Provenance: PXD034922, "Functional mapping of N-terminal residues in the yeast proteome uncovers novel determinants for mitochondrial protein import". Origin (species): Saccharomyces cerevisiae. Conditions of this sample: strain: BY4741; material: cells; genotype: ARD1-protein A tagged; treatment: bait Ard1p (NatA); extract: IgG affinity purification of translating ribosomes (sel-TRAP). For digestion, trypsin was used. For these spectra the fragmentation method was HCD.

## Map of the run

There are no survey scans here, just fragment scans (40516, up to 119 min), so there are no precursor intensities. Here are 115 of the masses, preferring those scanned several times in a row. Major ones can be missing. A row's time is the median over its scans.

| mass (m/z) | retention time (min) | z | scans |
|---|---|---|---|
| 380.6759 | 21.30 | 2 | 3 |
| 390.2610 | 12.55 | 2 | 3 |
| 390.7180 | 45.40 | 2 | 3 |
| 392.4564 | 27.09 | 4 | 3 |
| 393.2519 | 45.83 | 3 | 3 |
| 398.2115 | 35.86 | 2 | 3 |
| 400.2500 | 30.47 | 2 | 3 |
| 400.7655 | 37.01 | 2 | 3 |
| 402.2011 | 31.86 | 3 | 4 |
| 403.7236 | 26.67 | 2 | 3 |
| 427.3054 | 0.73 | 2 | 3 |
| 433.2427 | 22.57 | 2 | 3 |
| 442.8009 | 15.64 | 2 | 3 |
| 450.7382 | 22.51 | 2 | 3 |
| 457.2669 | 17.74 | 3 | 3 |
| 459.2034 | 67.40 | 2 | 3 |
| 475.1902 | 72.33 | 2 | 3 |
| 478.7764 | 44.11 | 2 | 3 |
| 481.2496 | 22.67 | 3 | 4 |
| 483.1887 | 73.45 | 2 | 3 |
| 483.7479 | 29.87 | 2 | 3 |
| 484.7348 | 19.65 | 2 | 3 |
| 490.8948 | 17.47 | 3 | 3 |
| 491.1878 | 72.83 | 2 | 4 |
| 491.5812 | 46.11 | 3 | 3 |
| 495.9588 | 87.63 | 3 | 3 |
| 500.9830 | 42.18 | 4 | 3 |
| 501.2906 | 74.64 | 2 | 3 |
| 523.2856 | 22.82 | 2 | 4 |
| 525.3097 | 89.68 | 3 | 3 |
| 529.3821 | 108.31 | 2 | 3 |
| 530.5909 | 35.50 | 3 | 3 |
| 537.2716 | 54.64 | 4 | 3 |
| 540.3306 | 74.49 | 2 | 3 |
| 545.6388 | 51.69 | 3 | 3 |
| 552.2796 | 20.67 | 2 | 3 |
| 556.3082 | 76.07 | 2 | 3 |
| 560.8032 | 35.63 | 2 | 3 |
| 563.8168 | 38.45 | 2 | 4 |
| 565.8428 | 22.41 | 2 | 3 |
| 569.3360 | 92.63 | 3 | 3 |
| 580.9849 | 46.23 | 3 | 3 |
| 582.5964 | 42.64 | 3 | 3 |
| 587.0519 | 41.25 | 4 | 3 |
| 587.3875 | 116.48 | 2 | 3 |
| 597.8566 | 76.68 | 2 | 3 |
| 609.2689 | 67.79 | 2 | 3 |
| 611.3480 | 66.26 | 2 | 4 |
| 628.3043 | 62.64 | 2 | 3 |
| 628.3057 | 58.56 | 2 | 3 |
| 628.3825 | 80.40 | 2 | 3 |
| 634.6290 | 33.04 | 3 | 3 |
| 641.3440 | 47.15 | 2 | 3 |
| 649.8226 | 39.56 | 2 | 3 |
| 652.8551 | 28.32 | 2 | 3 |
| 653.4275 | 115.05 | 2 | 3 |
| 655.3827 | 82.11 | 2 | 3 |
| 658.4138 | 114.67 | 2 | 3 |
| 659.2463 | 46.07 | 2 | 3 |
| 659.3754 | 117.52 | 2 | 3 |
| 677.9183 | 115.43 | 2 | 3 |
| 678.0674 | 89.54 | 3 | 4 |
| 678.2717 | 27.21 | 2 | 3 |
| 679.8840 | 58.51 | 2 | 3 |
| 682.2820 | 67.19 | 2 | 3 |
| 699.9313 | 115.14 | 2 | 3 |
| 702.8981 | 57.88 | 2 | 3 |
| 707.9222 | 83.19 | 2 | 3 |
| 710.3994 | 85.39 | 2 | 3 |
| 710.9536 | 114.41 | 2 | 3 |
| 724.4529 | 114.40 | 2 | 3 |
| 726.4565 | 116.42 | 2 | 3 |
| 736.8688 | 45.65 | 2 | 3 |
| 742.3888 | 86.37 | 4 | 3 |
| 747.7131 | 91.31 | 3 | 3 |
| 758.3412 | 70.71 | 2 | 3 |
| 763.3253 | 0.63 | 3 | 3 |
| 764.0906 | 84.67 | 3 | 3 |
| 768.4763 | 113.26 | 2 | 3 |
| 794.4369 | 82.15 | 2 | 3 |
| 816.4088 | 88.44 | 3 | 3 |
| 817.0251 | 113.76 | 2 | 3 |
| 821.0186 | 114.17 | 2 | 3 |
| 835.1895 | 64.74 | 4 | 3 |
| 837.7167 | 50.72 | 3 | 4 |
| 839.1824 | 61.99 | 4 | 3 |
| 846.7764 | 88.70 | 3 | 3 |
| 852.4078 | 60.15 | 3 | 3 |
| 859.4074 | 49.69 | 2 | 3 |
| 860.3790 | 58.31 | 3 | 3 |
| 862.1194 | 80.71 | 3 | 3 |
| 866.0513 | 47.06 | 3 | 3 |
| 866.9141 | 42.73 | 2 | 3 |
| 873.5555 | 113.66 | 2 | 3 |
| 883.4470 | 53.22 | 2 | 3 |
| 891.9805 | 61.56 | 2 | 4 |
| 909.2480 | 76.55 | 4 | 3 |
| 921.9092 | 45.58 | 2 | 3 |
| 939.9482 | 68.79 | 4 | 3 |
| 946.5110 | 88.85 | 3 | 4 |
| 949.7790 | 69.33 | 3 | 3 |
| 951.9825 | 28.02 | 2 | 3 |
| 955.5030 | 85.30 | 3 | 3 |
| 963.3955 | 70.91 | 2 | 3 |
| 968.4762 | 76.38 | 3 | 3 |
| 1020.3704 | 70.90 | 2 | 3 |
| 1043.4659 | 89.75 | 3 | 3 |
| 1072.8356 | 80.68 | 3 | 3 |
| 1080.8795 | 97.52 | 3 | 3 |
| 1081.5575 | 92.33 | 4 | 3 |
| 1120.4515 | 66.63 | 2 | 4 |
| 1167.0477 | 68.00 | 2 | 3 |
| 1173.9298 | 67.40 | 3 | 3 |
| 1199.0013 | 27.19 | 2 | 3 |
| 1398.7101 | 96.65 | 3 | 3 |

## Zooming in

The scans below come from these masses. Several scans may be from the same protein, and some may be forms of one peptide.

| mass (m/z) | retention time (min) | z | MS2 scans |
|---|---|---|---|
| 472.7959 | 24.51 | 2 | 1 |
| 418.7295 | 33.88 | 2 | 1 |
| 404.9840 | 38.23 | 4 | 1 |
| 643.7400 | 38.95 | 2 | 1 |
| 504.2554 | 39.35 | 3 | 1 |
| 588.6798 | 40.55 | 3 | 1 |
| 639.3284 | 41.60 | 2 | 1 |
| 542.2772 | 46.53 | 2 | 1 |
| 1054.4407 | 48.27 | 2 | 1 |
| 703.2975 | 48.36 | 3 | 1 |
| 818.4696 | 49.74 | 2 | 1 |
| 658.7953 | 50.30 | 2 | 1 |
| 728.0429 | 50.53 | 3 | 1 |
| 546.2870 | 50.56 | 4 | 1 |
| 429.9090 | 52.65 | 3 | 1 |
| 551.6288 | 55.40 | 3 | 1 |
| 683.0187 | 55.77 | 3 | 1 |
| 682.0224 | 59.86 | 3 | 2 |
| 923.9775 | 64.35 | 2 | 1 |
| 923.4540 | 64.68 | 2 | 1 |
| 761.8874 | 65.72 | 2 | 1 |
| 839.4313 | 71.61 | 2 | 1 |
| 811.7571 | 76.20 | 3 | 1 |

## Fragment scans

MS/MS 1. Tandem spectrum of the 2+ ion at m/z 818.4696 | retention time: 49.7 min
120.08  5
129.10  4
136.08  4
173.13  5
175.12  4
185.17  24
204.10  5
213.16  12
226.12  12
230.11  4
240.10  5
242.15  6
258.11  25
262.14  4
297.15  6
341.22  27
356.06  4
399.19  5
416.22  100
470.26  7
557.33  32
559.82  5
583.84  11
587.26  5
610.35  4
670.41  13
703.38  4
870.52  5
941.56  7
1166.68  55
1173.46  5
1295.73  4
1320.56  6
First choice: VIQEPQATVLPVVDK, near certain
Source protein: Ubiquitin carboxyl-terminal hydrolase 3 (UBP3, Q01477)
Annotation: 262.14 [y2] | 557.33 [y5] | 670.41 [y6] | 870.52 [y8] | 941.56 [y9] | 1166.68 [y11] | 583.84 [y11++] | 1295.73 [y12] | 213.16 [b2] | 341.22 [b3] | 470.26 [b4] | 129.10 [y1-H2O] | 703.38 [y13-H2O++] | 185.17 [a2] | 226.12 [int PQ] | 230.11 [int QE-CO] | 240.10 [int QE-H2O] | 242.15 [int IQ] | 258.11 [int QE] | 297.15 [int PQA] | 610.35 [int PQATVL]

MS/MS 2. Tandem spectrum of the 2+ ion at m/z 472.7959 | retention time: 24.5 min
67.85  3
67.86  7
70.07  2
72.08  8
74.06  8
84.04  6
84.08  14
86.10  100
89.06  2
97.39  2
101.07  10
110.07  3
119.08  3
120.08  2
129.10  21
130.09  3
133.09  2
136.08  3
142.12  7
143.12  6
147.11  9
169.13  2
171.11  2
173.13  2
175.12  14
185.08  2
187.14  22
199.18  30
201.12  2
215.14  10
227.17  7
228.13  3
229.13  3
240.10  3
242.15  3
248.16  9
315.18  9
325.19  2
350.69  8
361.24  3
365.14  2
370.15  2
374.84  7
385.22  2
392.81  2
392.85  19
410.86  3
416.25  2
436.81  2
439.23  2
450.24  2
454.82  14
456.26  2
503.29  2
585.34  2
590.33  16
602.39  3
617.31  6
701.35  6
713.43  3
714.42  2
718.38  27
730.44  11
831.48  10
First choice: LTQQLITK, likely
Source protein: Signal recognition particle receptor subunit alpha homolog (SRP101, P32916), if the peptide is right
Annotation: 147.11 [y1] | 248.16 [y2] | 361.24 [y3] | 602.39 [y5] | 730.44 [y6] | 831.48 [y7] | 215.14 [b2] | 129.10 [y1-H2O] | 130.09 [y1-NH3] | 325.19 [b3-H2O] | 187.14 [a2] | 74.06 [imm. T] | 84.04 [imm. Q-NH3] | 84.08 [imm. K-NH3] | 86.10 [imm. L/I] | 101.07 [imm. Q]

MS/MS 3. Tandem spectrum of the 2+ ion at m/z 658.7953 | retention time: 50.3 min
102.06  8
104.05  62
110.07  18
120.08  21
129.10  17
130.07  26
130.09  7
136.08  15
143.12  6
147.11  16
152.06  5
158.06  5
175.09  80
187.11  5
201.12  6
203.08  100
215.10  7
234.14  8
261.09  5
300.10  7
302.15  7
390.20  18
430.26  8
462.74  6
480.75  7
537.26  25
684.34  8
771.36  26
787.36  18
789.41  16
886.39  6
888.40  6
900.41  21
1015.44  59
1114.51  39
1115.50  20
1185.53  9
First choice: MAVDESFFNEK, near certain
Source protein: rDNA transcriptional regulator POL5 (POL5, P39985)
Annotation: 147.11 [y1] | 390.20 [y3] | 537.26 [y4] | 684.34 [y5] | 771.36 [y6] | 900.41 [y7] | 1015.44 [y8] | 1114.51 [y9] | 1185.53 [y10] | 203.08 [b2] | 302.15 [b3] | 129.10 [y1-H2O] | 130.09 [y1-NH3] | 175.09 [a2] | 187.11 [int VD-CO] | 215.10 [int VD] | 102.06 [imm. E] | 104.05 [imm. M] | 120.08 [imm. F]

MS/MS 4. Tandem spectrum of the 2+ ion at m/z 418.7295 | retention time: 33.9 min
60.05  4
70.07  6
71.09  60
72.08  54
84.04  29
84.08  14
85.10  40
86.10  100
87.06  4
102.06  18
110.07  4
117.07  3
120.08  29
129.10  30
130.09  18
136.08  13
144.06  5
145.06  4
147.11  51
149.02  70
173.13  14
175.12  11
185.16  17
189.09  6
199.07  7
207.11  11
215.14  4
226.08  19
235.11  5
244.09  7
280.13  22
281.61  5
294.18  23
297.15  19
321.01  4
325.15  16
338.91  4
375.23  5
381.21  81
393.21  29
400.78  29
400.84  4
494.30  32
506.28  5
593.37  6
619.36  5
First choice: ENVISFK, near certain
Source protein: rDNA transcriptional regulator POL5 (POL5, P39985)
Annotation: 147.11 [y1] | 294.18 [y2] | 381.21 [y3] | 494.30 [y4] | 593.37 [y5] | 244.09 [b2] | 129.10 [y1-H2O] | 130.09 [y1-NH3] | 226.08 [b2-H2O] | 325.15 [b3-H2O] | 102.06 [a1] | 207.11 [int SF-CO] | 235.11 [int SF] | 60.05 [imm. S] | 72.08 [imm. V] | 84.04 [imm. E-H2O] | 84.08 [imm. K-NH3] | 86.10 [imm. L/I] | 87.06 [imm. N] | 120.08 [imm. F]

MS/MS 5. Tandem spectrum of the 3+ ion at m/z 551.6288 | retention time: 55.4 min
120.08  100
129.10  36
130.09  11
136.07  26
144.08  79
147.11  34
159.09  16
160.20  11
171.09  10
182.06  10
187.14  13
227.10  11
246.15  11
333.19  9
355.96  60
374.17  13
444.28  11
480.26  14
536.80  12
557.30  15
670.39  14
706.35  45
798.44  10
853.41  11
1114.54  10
First choice: KVQNSIQFPEFWK at M+2, near certain
Source protein: rDNA transcriptional regulator POL5 (POL5, P39985)
Annotation: 147.11 [y1] | 333.19 [y2] | 480.26 [y3] | 706.35 [y5] | 853.41 [y6] | 557.30 [b5] | 670.39 [b6] | 798.44 [b7] | 129.10 [y1-H2O] | 130.09 [y1-NH3] | 227.10 [int PE] | 374.17 [int FPE] | 120.08 [imm. F] | 159.09 [imm. W]

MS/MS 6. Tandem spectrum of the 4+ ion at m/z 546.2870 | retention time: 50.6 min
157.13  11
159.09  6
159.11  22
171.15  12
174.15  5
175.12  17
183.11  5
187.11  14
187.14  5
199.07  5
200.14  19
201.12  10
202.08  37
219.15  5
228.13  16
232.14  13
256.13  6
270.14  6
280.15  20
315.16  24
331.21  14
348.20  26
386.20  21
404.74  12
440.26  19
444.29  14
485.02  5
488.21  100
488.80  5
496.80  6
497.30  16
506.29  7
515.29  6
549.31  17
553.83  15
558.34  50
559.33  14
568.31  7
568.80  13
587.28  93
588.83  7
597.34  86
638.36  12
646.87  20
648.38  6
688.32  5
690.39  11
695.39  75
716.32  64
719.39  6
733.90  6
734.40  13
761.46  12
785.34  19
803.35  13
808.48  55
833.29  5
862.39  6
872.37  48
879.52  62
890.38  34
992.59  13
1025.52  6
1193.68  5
First choice: SREDVESSVSNLALHNLVGR, near certain
Source protein: ATP-dependent helicase NAM7 (NAM7, P30771)
Annotation: 175.12 [y1] | 232.14 [y2] | 331.21 [y3] | 444.29 [y4] | 558.34 [y5] | 695.39 [y6] | 348.20 [y6++] | 808.48 [y7] | 404.74 [y7++] | 879.52 [y8] | 440.26 [y8++] | 992.59 [y9] | 496.80 [y9++] | 553.83 [y10++] | 1193.68 [y11] | 597.34 [y11++] | 646.87 [y12++] | 690.39 [y13++] | 733.90 [y14++] | 488.21 [b4] | 587.28 [b5] | 716.32 [b6] | 803.35 [b7] | 890.38 [b8] | 588.83 [y11-NH3++] | 638.36 [y12-NH3++] | 785.34 [b7-H2O] | 872.37 [b8-H2O] | 688.32 [a6] | 862.39 [a8] | 159.11 [int SV-CO] | 187.11 [int SV] | 200.14 [int NL-CO] | 202.08 [int SN] | 228.13 [int NL] | 315.16 [int SNL] | 386.20 [int SNLA]

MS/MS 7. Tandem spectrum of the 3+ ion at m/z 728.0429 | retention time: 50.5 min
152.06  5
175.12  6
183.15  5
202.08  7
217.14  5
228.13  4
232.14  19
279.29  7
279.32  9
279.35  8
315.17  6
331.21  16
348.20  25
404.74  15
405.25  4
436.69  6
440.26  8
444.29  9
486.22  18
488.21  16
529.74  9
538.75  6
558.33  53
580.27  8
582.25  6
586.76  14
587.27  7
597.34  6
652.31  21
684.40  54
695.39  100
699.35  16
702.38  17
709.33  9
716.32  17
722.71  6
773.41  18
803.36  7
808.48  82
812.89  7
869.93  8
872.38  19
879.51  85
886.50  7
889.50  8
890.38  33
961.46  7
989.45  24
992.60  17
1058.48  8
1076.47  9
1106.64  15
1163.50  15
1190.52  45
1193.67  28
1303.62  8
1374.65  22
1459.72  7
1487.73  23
Same neutral mass as scan 6, in a different charge state and at about the same time. Recurring here: scan 6's y6++, y7, y7++, y8, y8++, y9, y11 and y11++.
First choice: SREDVESSVSNLALHNLVGR, near certain
Source protein: ATP-dependent helicase NAM7 (NAM7, P30771)
Annotation: 175.12 [y1] | 232.14 [y2] | 331.21 [y3] | 444.29 [y4] | 558.33 [y5] | 695.39 [y6] | 348.20 [y6++] | 808.48 [y7] | 404.74 [y7++] | 879.51 [y8] | 440.26 [y8++] | 992.60 [y9] | 1106.64 [y10] | 1193.67 [y11] | 597.34 [y11++] | 488.21 [b4] | 587.27 [b5] | 716.32 [b6] | 803.36 [b7] | 890.38 [b8] | 989.45 [b9] | 1076.47 [b10] | 538.75 [b10++] | 1190.52 [b11] | 1303.62 [b12] | 652.31 [b12++] | 1374.65 [b13] | 1487.73 [b14] | 812.89 [b15++] | 869.93 [b16++] | 872.38 [b8-H2O] | 436.69 [b8-H2O++] | 486.22 [b9-H2O++] | 1058.48 [b10-H2O] | 529.74 [b10-H2O++] | 586.76 [b11-H2O++] | 961.46 [a9] | 202.08 [int SN] | 228.13 [int NL] | 315.17 [int SNL]

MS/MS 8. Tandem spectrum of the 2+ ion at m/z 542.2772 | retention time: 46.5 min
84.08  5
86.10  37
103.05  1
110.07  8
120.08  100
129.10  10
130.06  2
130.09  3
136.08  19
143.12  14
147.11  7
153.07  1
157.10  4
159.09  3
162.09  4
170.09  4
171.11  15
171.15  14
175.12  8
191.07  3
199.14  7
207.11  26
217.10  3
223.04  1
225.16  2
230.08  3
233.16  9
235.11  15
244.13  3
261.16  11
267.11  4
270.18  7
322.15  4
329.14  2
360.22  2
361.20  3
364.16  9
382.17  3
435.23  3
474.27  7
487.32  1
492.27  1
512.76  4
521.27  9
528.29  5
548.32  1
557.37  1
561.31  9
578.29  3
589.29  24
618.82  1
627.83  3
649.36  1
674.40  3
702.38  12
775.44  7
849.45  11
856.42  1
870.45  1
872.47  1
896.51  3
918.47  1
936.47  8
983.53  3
First choice: FSFIN[Deamidated]NVNK, very likely
Source protein: Ubiquitin carboxyl-terminal hydrolase 3 (UBP3, Q01477)
Annotation: 147.11 [y1] | 261.16 [y2] | 360.22 [y3] | 474.27 [y4] | 589.29 [y5] | 702.38 [y6] | 849.45 [y7] | 936.47 [y8] | 235.11 [b2] | 382.17 [b3] | 129.10 [y1-H2O] | 130.09 [y1-NH3] | 244.13 [y2-NH3] | 918.47 [y8-H2O] | 217.10 [b2-H2O] | 364.16 [b3-H2O] | 207.11 [a2] | 230.08 [int N[Deamidated]N] | 329.14 [int N[Deamidated]NV] | 84.08 [imm. K-NH3] | 86.10 [imm. L/I] | 120.08 [imm. F]

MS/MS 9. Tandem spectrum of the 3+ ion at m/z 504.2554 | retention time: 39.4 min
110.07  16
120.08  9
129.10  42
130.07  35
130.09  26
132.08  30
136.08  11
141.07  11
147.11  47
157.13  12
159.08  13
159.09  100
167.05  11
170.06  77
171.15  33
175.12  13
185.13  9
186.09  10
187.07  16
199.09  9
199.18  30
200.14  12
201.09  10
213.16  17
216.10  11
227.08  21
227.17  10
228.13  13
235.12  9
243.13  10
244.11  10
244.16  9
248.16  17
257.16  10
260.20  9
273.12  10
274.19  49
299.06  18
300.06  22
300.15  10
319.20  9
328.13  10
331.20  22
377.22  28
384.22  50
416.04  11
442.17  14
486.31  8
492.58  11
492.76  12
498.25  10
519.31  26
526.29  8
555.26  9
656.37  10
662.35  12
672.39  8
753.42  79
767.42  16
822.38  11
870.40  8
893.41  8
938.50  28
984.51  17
First choice: VVAELEGHEDWVK, toss-up
Source protein: Elongator complex protein 2 (ELP2, P42935), if the peptide is right
Annotation: 147.11 [y1] | 870.40 [y7] | 129.10 [y1-H2O] | 130.09 [y1-NH3] | 171.15 [a2] | 498.25 [precursor-H2O+++] | 110.07 [imm. H] | 159.09 [imm. W]

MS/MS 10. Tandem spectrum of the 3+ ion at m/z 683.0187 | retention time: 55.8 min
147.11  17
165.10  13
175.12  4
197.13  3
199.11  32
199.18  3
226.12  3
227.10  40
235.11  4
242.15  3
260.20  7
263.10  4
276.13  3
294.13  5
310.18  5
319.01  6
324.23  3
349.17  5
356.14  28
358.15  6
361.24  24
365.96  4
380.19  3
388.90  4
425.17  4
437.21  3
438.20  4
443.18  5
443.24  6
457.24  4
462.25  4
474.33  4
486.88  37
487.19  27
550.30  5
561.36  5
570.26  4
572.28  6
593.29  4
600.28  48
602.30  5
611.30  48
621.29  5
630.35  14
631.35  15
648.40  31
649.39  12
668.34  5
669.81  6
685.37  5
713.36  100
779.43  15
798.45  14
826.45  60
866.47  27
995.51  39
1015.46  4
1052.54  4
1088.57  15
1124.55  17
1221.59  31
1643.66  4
First choice: YGHELIIPEESMSSITLK, near certain
Source protein: Ubiquitin carboxyl-terminal hydrolase 3 (UBP3, Q01477)
Annotation: 147.11 [y1] | 260.20 [y2] | 361.24 [y3] | 474.33 [y4] | 561.36 [y5] | 648.40 [y6] | 779.43 [y7] | 866.47 [y8] | 995.51 [y9] | 1124.55 [y10] | 1221.59 [y11] | 611.30 [y11++] | 358.15 [b3] | 487.19 [b4] | 600.28 [b5] | 713.36 [b6] | 826.45 [b7] | 462.25 [b8++] | 1052.54 [b9] | 602.30 [y11-H2O++] | 572.28 [a5] | 798.45 [a7] | 199.11 [int PE-CO] | 227.10 [int PE] | 324.23 [int IIP] | 356.14 [int PEE] | 380.19 [int HEL] | 443.18 [int PEES]

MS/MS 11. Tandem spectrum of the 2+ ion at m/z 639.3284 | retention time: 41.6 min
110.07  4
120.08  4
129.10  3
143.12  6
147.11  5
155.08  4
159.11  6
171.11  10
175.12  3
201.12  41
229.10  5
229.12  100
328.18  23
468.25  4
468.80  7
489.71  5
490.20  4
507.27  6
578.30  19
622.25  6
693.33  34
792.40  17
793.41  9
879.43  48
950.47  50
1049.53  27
First choice: VEVASVDAFQGR, near certain
Source protein: ATP-dependent helicase NAM7 (NAM7, P30771)
Annotation: 175.12 [y1] | 507.27 [y4] | 578.30 [y5] | 693.33 [y6] | 792.40 [y7] | 879.43 [y8] | 950.47 [y9] | 1049.53 [y10] | 229.12 [b2] | 328.18 [b3] | 468.25 [b5-H2O] | 201.12 [a2] | 143.12 [int VA-CO] | 171.11 [int VA] | 120.08 [imm. F]

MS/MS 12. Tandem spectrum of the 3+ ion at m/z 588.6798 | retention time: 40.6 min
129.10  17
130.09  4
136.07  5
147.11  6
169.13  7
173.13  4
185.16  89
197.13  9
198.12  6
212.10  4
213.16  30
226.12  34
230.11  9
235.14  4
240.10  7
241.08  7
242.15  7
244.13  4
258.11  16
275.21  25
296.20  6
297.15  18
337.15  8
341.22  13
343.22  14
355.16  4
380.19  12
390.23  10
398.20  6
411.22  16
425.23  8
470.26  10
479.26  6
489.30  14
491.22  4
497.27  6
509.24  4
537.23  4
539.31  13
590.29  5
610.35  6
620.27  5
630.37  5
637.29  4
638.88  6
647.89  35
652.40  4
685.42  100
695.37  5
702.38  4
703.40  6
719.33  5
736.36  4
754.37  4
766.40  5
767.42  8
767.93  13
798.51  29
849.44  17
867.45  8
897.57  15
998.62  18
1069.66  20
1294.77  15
Relative to scan 1, this peptide measures about 128.09 Da heavier. Shared peaks include scan 1's b2, b3 and b4. Shifted by that mass: that scan's y2 to 390.23 (y3 here), y5 to 685.42 (y6 here), y6 to 798.51 (y7 here), y8 to 998.62 (y9 here), y9 to 1069.66 (y10 here).
First choice: VIQEPQATVLPVVDKK, near certain
Source protein: Ubiquitin carboxyl-terminal hydrolase 3 (UBP3, Q01477)
Annotation: 147.11 [y1] | 275.21 [y2] | 390.23 [y3] | 489.30 [y4] | 685.42 [y6] | 343.22 [y6++] | 798.51 [y7] | 897.57 [y8] | 998.62 [y9] | 1069.66 [y10] | 1294.77 [y12] | 647.89 [y12++] | 213.16 [b2] | 341.22 [b3] | 470.26 [b4] | 695.37 [b6] | 867.45 [b8] | 129.10 [y1-H2O] | 130.09 [y1-NH3] | 638.88 [y12-H2O++] | 703.40 [y13-H2O++] | 767.93 [y14-NH3++] | 849.44 [b8-H2O] | 185.16 [a2] | 169.13 [int PV-CO] | 197.13 [int PV] | 198.12 [int PQ-CO] | 226.12 [int PQ] | 230.11 [int QE-CO] | 240.10 [int QE-H2O] | 242.15 [int IQ] | 244.13 [int DK] | 258.11 [int QE] | 296.20 [int PVV] | 297.15 [int PQA] | 337.15 [int QEP-H2O] | 355.16 [int QEP] | 398.20 [int PQAT] | 411.22 [int PVVD] | 497.27 [int PQATV] | 539.31 [int PVVDK] | 610.35 [int PQATVL]

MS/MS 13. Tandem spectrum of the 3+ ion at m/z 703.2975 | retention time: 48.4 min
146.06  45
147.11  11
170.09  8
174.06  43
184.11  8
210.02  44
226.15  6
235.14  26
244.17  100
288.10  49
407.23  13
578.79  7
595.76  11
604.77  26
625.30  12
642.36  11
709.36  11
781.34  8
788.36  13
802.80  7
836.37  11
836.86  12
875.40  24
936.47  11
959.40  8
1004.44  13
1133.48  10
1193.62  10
First choice: [Acetyl]-MNMQDANKEESYSMYPK, near certain
Source protein: Ubiquitin carboxyl-terminal hydrolase 3 (UBP3, Q01477)
Annotation: 147.11 [y1] | 244.17 [y2] | 407.23 [y3] | 625.30 [y5] | 788.36 [y6] | 875.40 [y7] | 1004.44 [y8] | 1133.48 [y9] | 781.34 [y13++] | 174.06 [b1] | 288.10 [b2] | 226.15 [y2-H2O] | 836.37 [y14-H2O++] | 836.86 [y14-NH3++] | 959.40 [y16-NH3++] | 146.06 [a1]

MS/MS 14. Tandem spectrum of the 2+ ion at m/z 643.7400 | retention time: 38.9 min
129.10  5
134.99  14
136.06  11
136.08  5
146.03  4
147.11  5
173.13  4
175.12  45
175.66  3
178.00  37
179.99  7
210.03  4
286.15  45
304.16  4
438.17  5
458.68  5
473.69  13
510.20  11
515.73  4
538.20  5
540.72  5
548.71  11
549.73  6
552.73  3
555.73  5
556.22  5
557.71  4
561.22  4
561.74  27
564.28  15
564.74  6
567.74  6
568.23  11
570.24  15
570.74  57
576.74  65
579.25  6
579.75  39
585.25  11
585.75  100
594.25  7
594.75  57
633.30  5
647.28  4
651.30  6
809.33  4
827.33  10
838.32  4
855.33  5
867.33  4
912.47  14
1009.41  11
First choice: none found

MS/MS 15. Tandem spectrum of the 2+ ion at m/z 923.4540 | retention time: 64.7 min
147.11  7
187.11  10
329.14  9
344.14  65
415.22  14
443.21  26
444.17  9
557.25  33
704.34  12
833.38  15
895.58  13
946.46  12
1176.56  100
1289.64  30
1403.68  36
First choice: IDDVNITELEDDDVLK, near certain
Source protein: Ubiquitin carboxyl-terminal hydrolase 3 (UBP3, Q01477)
Annotation: 147.11 [y1] | 704.34 [y6] | 833.38 [y7] | 946.46 [y8] | 1176.56 [y10] | 1289.64 [y11] | 1403.68 [y12] | 344.14 [b3] | 443.21 [b4] | 557.25 [b5] | 415.22 [a4] | 444.17 [int DDVN]

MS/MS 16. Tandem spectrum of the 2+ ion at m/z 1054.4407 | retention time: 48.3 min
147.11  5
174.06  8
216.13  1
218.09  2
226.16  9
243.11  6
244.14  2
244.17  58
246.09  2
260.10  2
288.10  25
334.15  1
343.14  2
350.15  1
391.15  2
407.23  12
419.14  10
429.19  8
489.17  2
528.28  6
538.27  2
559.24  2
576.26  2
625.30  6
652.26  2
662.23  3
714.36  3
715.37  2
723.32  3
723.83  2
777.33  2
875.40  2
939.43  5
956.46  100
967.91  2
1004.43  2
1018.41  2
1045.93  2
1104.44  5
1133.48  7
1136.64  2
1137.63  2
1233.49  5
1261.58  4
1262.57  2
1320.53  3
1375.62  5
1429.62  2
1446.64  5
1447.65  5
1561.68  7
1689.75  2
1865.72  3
The same neutral mass as scan 13, at another charge and at about the same time. Shared peaks include scan 13's b2, y1, y2, y3, y5, y7, y8 and y9.
First choice: [Acetyl]-MNMQDANKEESYSMYPK, near certain
Source protein: Ubiquitin carboxyl-terminal hydrolase 3 (UBP3, Q01477)
Annotation: 147.11 [y1] | 244.17 [y2] | 407.23 [y3] | 538.27 [y4] | 625.30 [y5] | 875.40 [y7] | 1004.43 [y8] | 1133.48 [y9] | 1261.58 [y10] | 1375.62 [y11] | 1446.64 [y12] | 723.83 [y12++] | 1561.68 [y13] | 1689.75 [y14] | 967.91 [y16++] | 174.06 [b1] | 288.10 [b2] | 419.14 [b3] | 662.23 [b5] | 1104.44 [b9] | 1233.49 [b10] | 1320.53 [b11] | 226.16 [y2-H2O] | 1429.62 [y12-NH3] | 652.26 [b11-NH3++] | 260.10 [a2] | 391.15 [a3] | 1045.93 [precursor-NH3++] | 218.09 [int NM-CO] | 246.09 [int NM] | 489.17 [int NMQD] | 1447.65 [y12 isotope]

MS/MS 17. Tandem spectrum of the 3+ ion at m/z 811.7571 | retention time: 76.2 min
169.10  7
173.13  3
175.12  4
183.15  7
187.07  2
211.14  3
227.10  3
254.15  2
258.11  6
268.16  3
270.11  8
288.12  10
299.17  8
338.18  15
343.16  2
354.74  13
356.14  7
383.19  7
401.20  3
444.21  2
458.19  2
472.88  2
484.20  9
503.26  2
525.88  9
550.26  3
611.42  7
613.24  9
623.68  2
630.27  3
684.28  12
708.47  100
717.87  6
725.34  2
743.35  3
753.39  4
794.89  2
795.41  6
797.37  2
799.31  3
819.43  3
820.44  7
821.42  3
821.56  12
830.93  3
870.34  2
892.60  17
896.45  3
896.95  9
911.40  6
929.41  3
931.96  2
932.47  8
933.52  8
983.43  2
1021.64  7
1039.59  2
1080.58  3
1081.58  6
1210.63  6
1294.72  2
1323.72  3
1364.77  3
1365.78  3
First choice: DATINDIDAPEEQEAIPPLLLR, near certain
Source protein: ATP-dependent helicase NAM7 (NAM7, P30771)
Annotation: 175.12 [y1] | 611.42 [y5] | 708.47 [y6] | 354.74 [y6++] | 821.56 [y7] | 892.60 [y8] | 1021.64 [y9] | 187.07 [b2] | 288.12 [b3] | 401.20 [b4] | 630.27 [b6] | 743.35 [b7] | 929.41 [b9] | 270.11 [b3-H2O] | 383.19 [b4-H2O] | 613.24 [b6-NH3] | 725.34 [b7-H2O] | 911.40 [b9-H2O] | 169.10 [int AP] | 183.15 [int IP-CO] | 211.14 [int IP] | 227.10 [int PE] | 258.11 [int EQ] | 343.16 [int IND] | 356.14 [int PEE] | 444.21 [int TIND] | 458.19 [int NDID] | 484.20 [int PEEQ] | 684.28 [int PEEQEA]

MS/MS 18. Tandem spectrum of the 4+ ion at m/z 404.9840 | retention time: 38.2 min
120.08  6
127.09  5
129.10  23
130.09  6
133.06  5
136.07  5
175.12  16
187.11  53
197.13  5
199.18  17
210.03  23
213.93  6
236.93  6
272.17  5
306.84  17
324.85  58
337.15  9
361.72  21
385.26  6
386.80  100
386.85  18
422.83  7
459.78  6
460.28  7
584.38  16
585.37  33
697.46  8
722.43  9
First choice: DVENKIPVHSIIPR, very likely
Source protein: Ubiquitin carboxyl-terminal hydrolase 3 (UBP3, Q01477)
Annotation: 175.12 [y1] | 272.17 [y2] | 385.26 [y3] | 585.37 [y5] | 722.43 [y6] | 361.72 [y6++] | 459.78 [y8++] | 187.11 [a2] | 460.28 [y8++ isotope]

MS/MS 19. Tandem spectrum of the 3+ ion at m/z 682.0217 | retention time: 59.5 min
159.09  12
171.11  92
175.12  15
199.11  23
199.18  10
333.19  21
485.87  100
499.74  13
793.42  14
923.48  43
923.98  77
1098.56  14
First choice: TPPPTHLTTGFTAEFIWK, toss-up
Source protein: ATP-dependent helicase NAM7 (NAM7, P30771), if the peptide is right
Annotation: 333.19 [y2] | 793.42 [y6] | 1098.56 [y9] | 923.48 [y16++] | 199.11 [b2] | 171.11 [a2] | 159.09 [imm. W] | 923.98 [y16++ isotope]

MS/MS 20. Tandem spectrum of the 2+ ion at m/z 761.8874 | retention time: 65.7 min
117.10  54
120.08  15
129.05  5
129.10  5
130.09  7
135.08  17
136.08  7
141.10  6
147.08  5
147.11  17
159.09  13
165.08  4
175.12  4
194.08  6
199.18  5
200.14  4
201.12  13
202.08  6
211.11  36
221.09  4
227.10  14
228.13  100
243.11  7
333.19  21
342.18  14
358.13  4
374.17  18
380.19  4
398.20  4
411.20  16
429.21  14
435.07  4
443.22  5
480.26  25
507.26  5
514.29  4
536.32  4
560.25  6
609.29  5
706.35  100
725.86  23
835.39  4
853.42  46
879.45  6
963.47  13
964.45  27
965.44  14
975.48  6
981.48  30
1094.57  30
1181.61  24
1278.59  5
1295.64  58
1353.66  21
First choice: VQNSIQFPEFWK, near certain
Source protein: rDNA transcriptional regulator POL5 (POL5, P39985)
Annotation: 147.11 [y1] | 333.19 [y2] | 480.26 [y3] | 706.35 [y5] | 853.42 [y6] | 981.48 [y7] | 1094.57 [y8] | 1295.64 [y10] | 228.13 [b2] | 342.18 [b3] | 429.21 [b4] | 129.10 [y1-H2O] | 130.09 [y1-NH3] | 963.47 [y7-H2O] | 964.45 [y7-NH3] | 211.11 [b2-NH3] | 411.20 [b4-H2O] | 200.14 [a2] | 201.12 [int SI] | 202.08 [int NS] | 227.10 [int PE] | 243.11 [int QN] | 374.17 [int FPE] | 443.22 [int QNSI] | 560.25 [int PEFW] | 120.08 [imm. F] | 159.09 [imm. W]

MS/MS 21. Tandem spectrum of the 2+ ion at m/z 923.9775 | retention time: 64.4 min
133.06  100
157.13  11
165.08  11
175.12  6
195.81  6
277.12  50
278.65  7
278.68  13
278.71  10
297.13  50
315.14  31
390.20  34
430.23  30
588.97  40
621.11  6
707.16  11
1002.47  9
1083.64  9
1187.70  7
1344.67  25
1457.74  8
First choice: FELITQLNEDITPADK, very likely
Source protein: Elongator complex protein 2 (ELP2, P42935)
Annotation: 430.23 [y4] | 1002.47 [y9] | 1344.67 [y12] | 1457.74 [y13] | 277.12 [b2] | 390.20 [b3]

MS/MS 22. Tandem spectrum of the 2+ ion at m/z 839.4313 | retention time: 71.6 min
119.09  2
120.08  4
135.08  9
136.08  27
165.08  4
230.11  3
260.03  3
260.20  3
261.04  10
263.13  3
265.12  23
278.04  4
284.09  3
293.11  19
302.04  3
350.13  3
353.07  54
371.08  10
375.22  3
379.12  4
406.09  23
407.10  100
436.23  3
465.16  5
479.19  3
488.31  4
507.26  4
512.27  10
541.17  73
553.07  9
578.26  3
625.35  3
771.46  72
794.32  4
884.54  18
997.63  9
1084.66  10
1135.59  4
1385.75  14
First choice: YEGDESLIPSVLDLK, near certain
Source protein: rDNA transcriptional regulator POL5 (POL5, P39985)
Annotation: 260.20 [y2] | 375.22 [y3] | 488.31 [y4] | 771.46 [y7] | 884.54 [y8] | 997.63 [y9] | 1084.66 [y10] | 1385.75 [y13] | 293.11 [b2] | 350.13 [b3] | 465.16 [b4] | 794.32 [b7] | 265.12 [a2] | 512.27 [int PSVLD] | 136.08 [imm. Y]

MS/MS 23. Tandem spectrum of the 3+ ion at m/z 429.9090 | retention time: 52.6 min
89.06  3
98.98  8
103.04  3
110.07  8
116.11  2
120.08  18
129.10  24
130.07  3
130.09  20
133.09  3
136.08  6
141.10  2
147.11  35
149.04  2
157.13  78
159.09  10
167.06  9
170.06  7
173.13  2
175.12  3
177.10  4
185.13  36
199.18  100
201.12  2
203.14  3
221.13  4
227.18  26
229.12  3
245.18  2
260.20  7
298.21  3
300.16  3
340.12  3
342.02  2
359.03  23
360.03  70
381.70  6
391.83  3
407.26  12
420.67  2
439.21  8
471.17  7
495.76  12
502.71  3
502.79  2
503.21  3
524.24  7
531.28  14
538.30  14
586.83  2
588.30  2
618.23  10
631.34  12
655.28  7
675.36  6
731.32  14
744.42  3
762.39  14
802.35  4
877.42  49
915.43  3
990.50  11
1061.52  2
First choice: ILAERMIADGAK, likely
Source protein: Porphobilinogen deaminase (HEM3, P28789), if the peptide is right
Annotation: 147.11 [y1] | 990.50 [y9] | 495.76 [y9++] | 1061.52 [y10] | 531.28 [y10++] | 227.18 [b2] | 298.21 [b3] | 129.10 [y1-H2O] | 130.09 [y1-NH3] | 201.12 [y2-NH3] | 199.18 [a2] | 300.16 [int IAD]

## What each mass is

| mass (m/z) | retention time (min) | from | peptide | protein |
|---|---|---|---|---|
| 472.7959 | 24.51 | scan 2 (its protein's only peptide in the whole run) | LTQQLITK (uncertain) | SRP101, if the peptide is right (rests on one peptide) |
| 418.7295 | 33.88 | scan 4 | ENVISFK | POL5 |
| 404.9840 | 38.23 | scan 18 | DVENKIPVHSIIPR | UBP3 |
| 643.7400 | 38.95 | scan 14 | no label | - |
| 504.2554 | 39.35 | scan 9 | VVAELEGHEDWVK (uncertain) | ELP2, if the peptide is right |
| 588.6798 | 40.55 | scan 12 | VIQEPQATVLPVVDKK | UBP3 |
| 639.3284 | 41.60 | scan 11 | VEVASVDAFQGR | NAM7 |
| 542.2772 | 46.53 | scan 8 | FSFIN[Deamidated]NVNK | UBP3 |
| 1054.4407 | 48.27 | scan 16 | [Acetyl]-MNMQDANKEESYSMYPK | UBP3 |
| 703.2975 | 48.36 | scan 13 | [Acetyl]-MNMQDANKEESYSMYPK | UBP3 |
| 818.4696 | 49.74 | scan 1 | VIQEPQATVLPVVDK | UBP3 |
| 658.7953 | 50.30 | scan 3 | MAVDESFFNEK | POL5 |
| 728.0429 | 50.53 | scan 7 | SREDVESSVSNLALHNLVGR | NAM7 |
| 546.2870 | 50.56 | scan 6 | SREDVESSVSNLALHNLVGR | NAM7 |
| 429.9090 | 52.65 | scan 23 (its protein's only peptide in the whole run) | ILAERMIADGAK (uncertain) | HEM3, if the peptide is right (rests on one peptide) |
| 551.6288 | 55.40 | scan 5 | KVQNSIQFPEFWK at M+2 | POL5 |
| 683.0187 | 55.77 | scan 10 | YGHELIIPEESMSSITLK | UBP3 |
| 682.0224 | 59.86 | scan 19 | TPPPTHLTTGFTAEFIWK (uncertain) | NAM7, if the peptide is right |
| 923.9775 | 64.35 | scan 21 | FELITQLNEDITPADK | ELP2 |
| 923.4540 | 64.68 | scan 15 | IDDVNITELEDDDVLK | UBP3 |
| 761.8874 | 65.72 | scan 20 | VQNSIQFPEFWK | POL5 |
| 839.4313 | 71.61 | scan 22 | YEGDESLIPSVLDLK | POL5 |
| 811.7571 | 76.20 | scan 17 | DATINDIDAPEEQEAIPPLLLR | NAM7 |

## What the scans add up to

- Scans 1, 8, 10, 12, 13, 15, 16 and 18: 7 peptides of Ubiquitin carboxyl-terminal hydrolase 3 (UBP3, Q01477). These scans cover residues 1-17, 309-324, 447-460, 785-793, 816-833 and 877-892 of its 912 residues.
- Scans 3, 4, 5, 20 and 22: 5 peptides of rDNA transcriptional regulator POL5 (POL5, P39985). These scans cover residues 224-238, 321-344 and 842-848 of its 1022 residues.
- Scans 6, 7, 11 and 17: 3 peptides of ATP-dependent helicase NAM7 (NAM7, P30771). These scans cover residues 210-231, 486-505 and 757-768 of its 971 residues. Scan 19 may belong here too.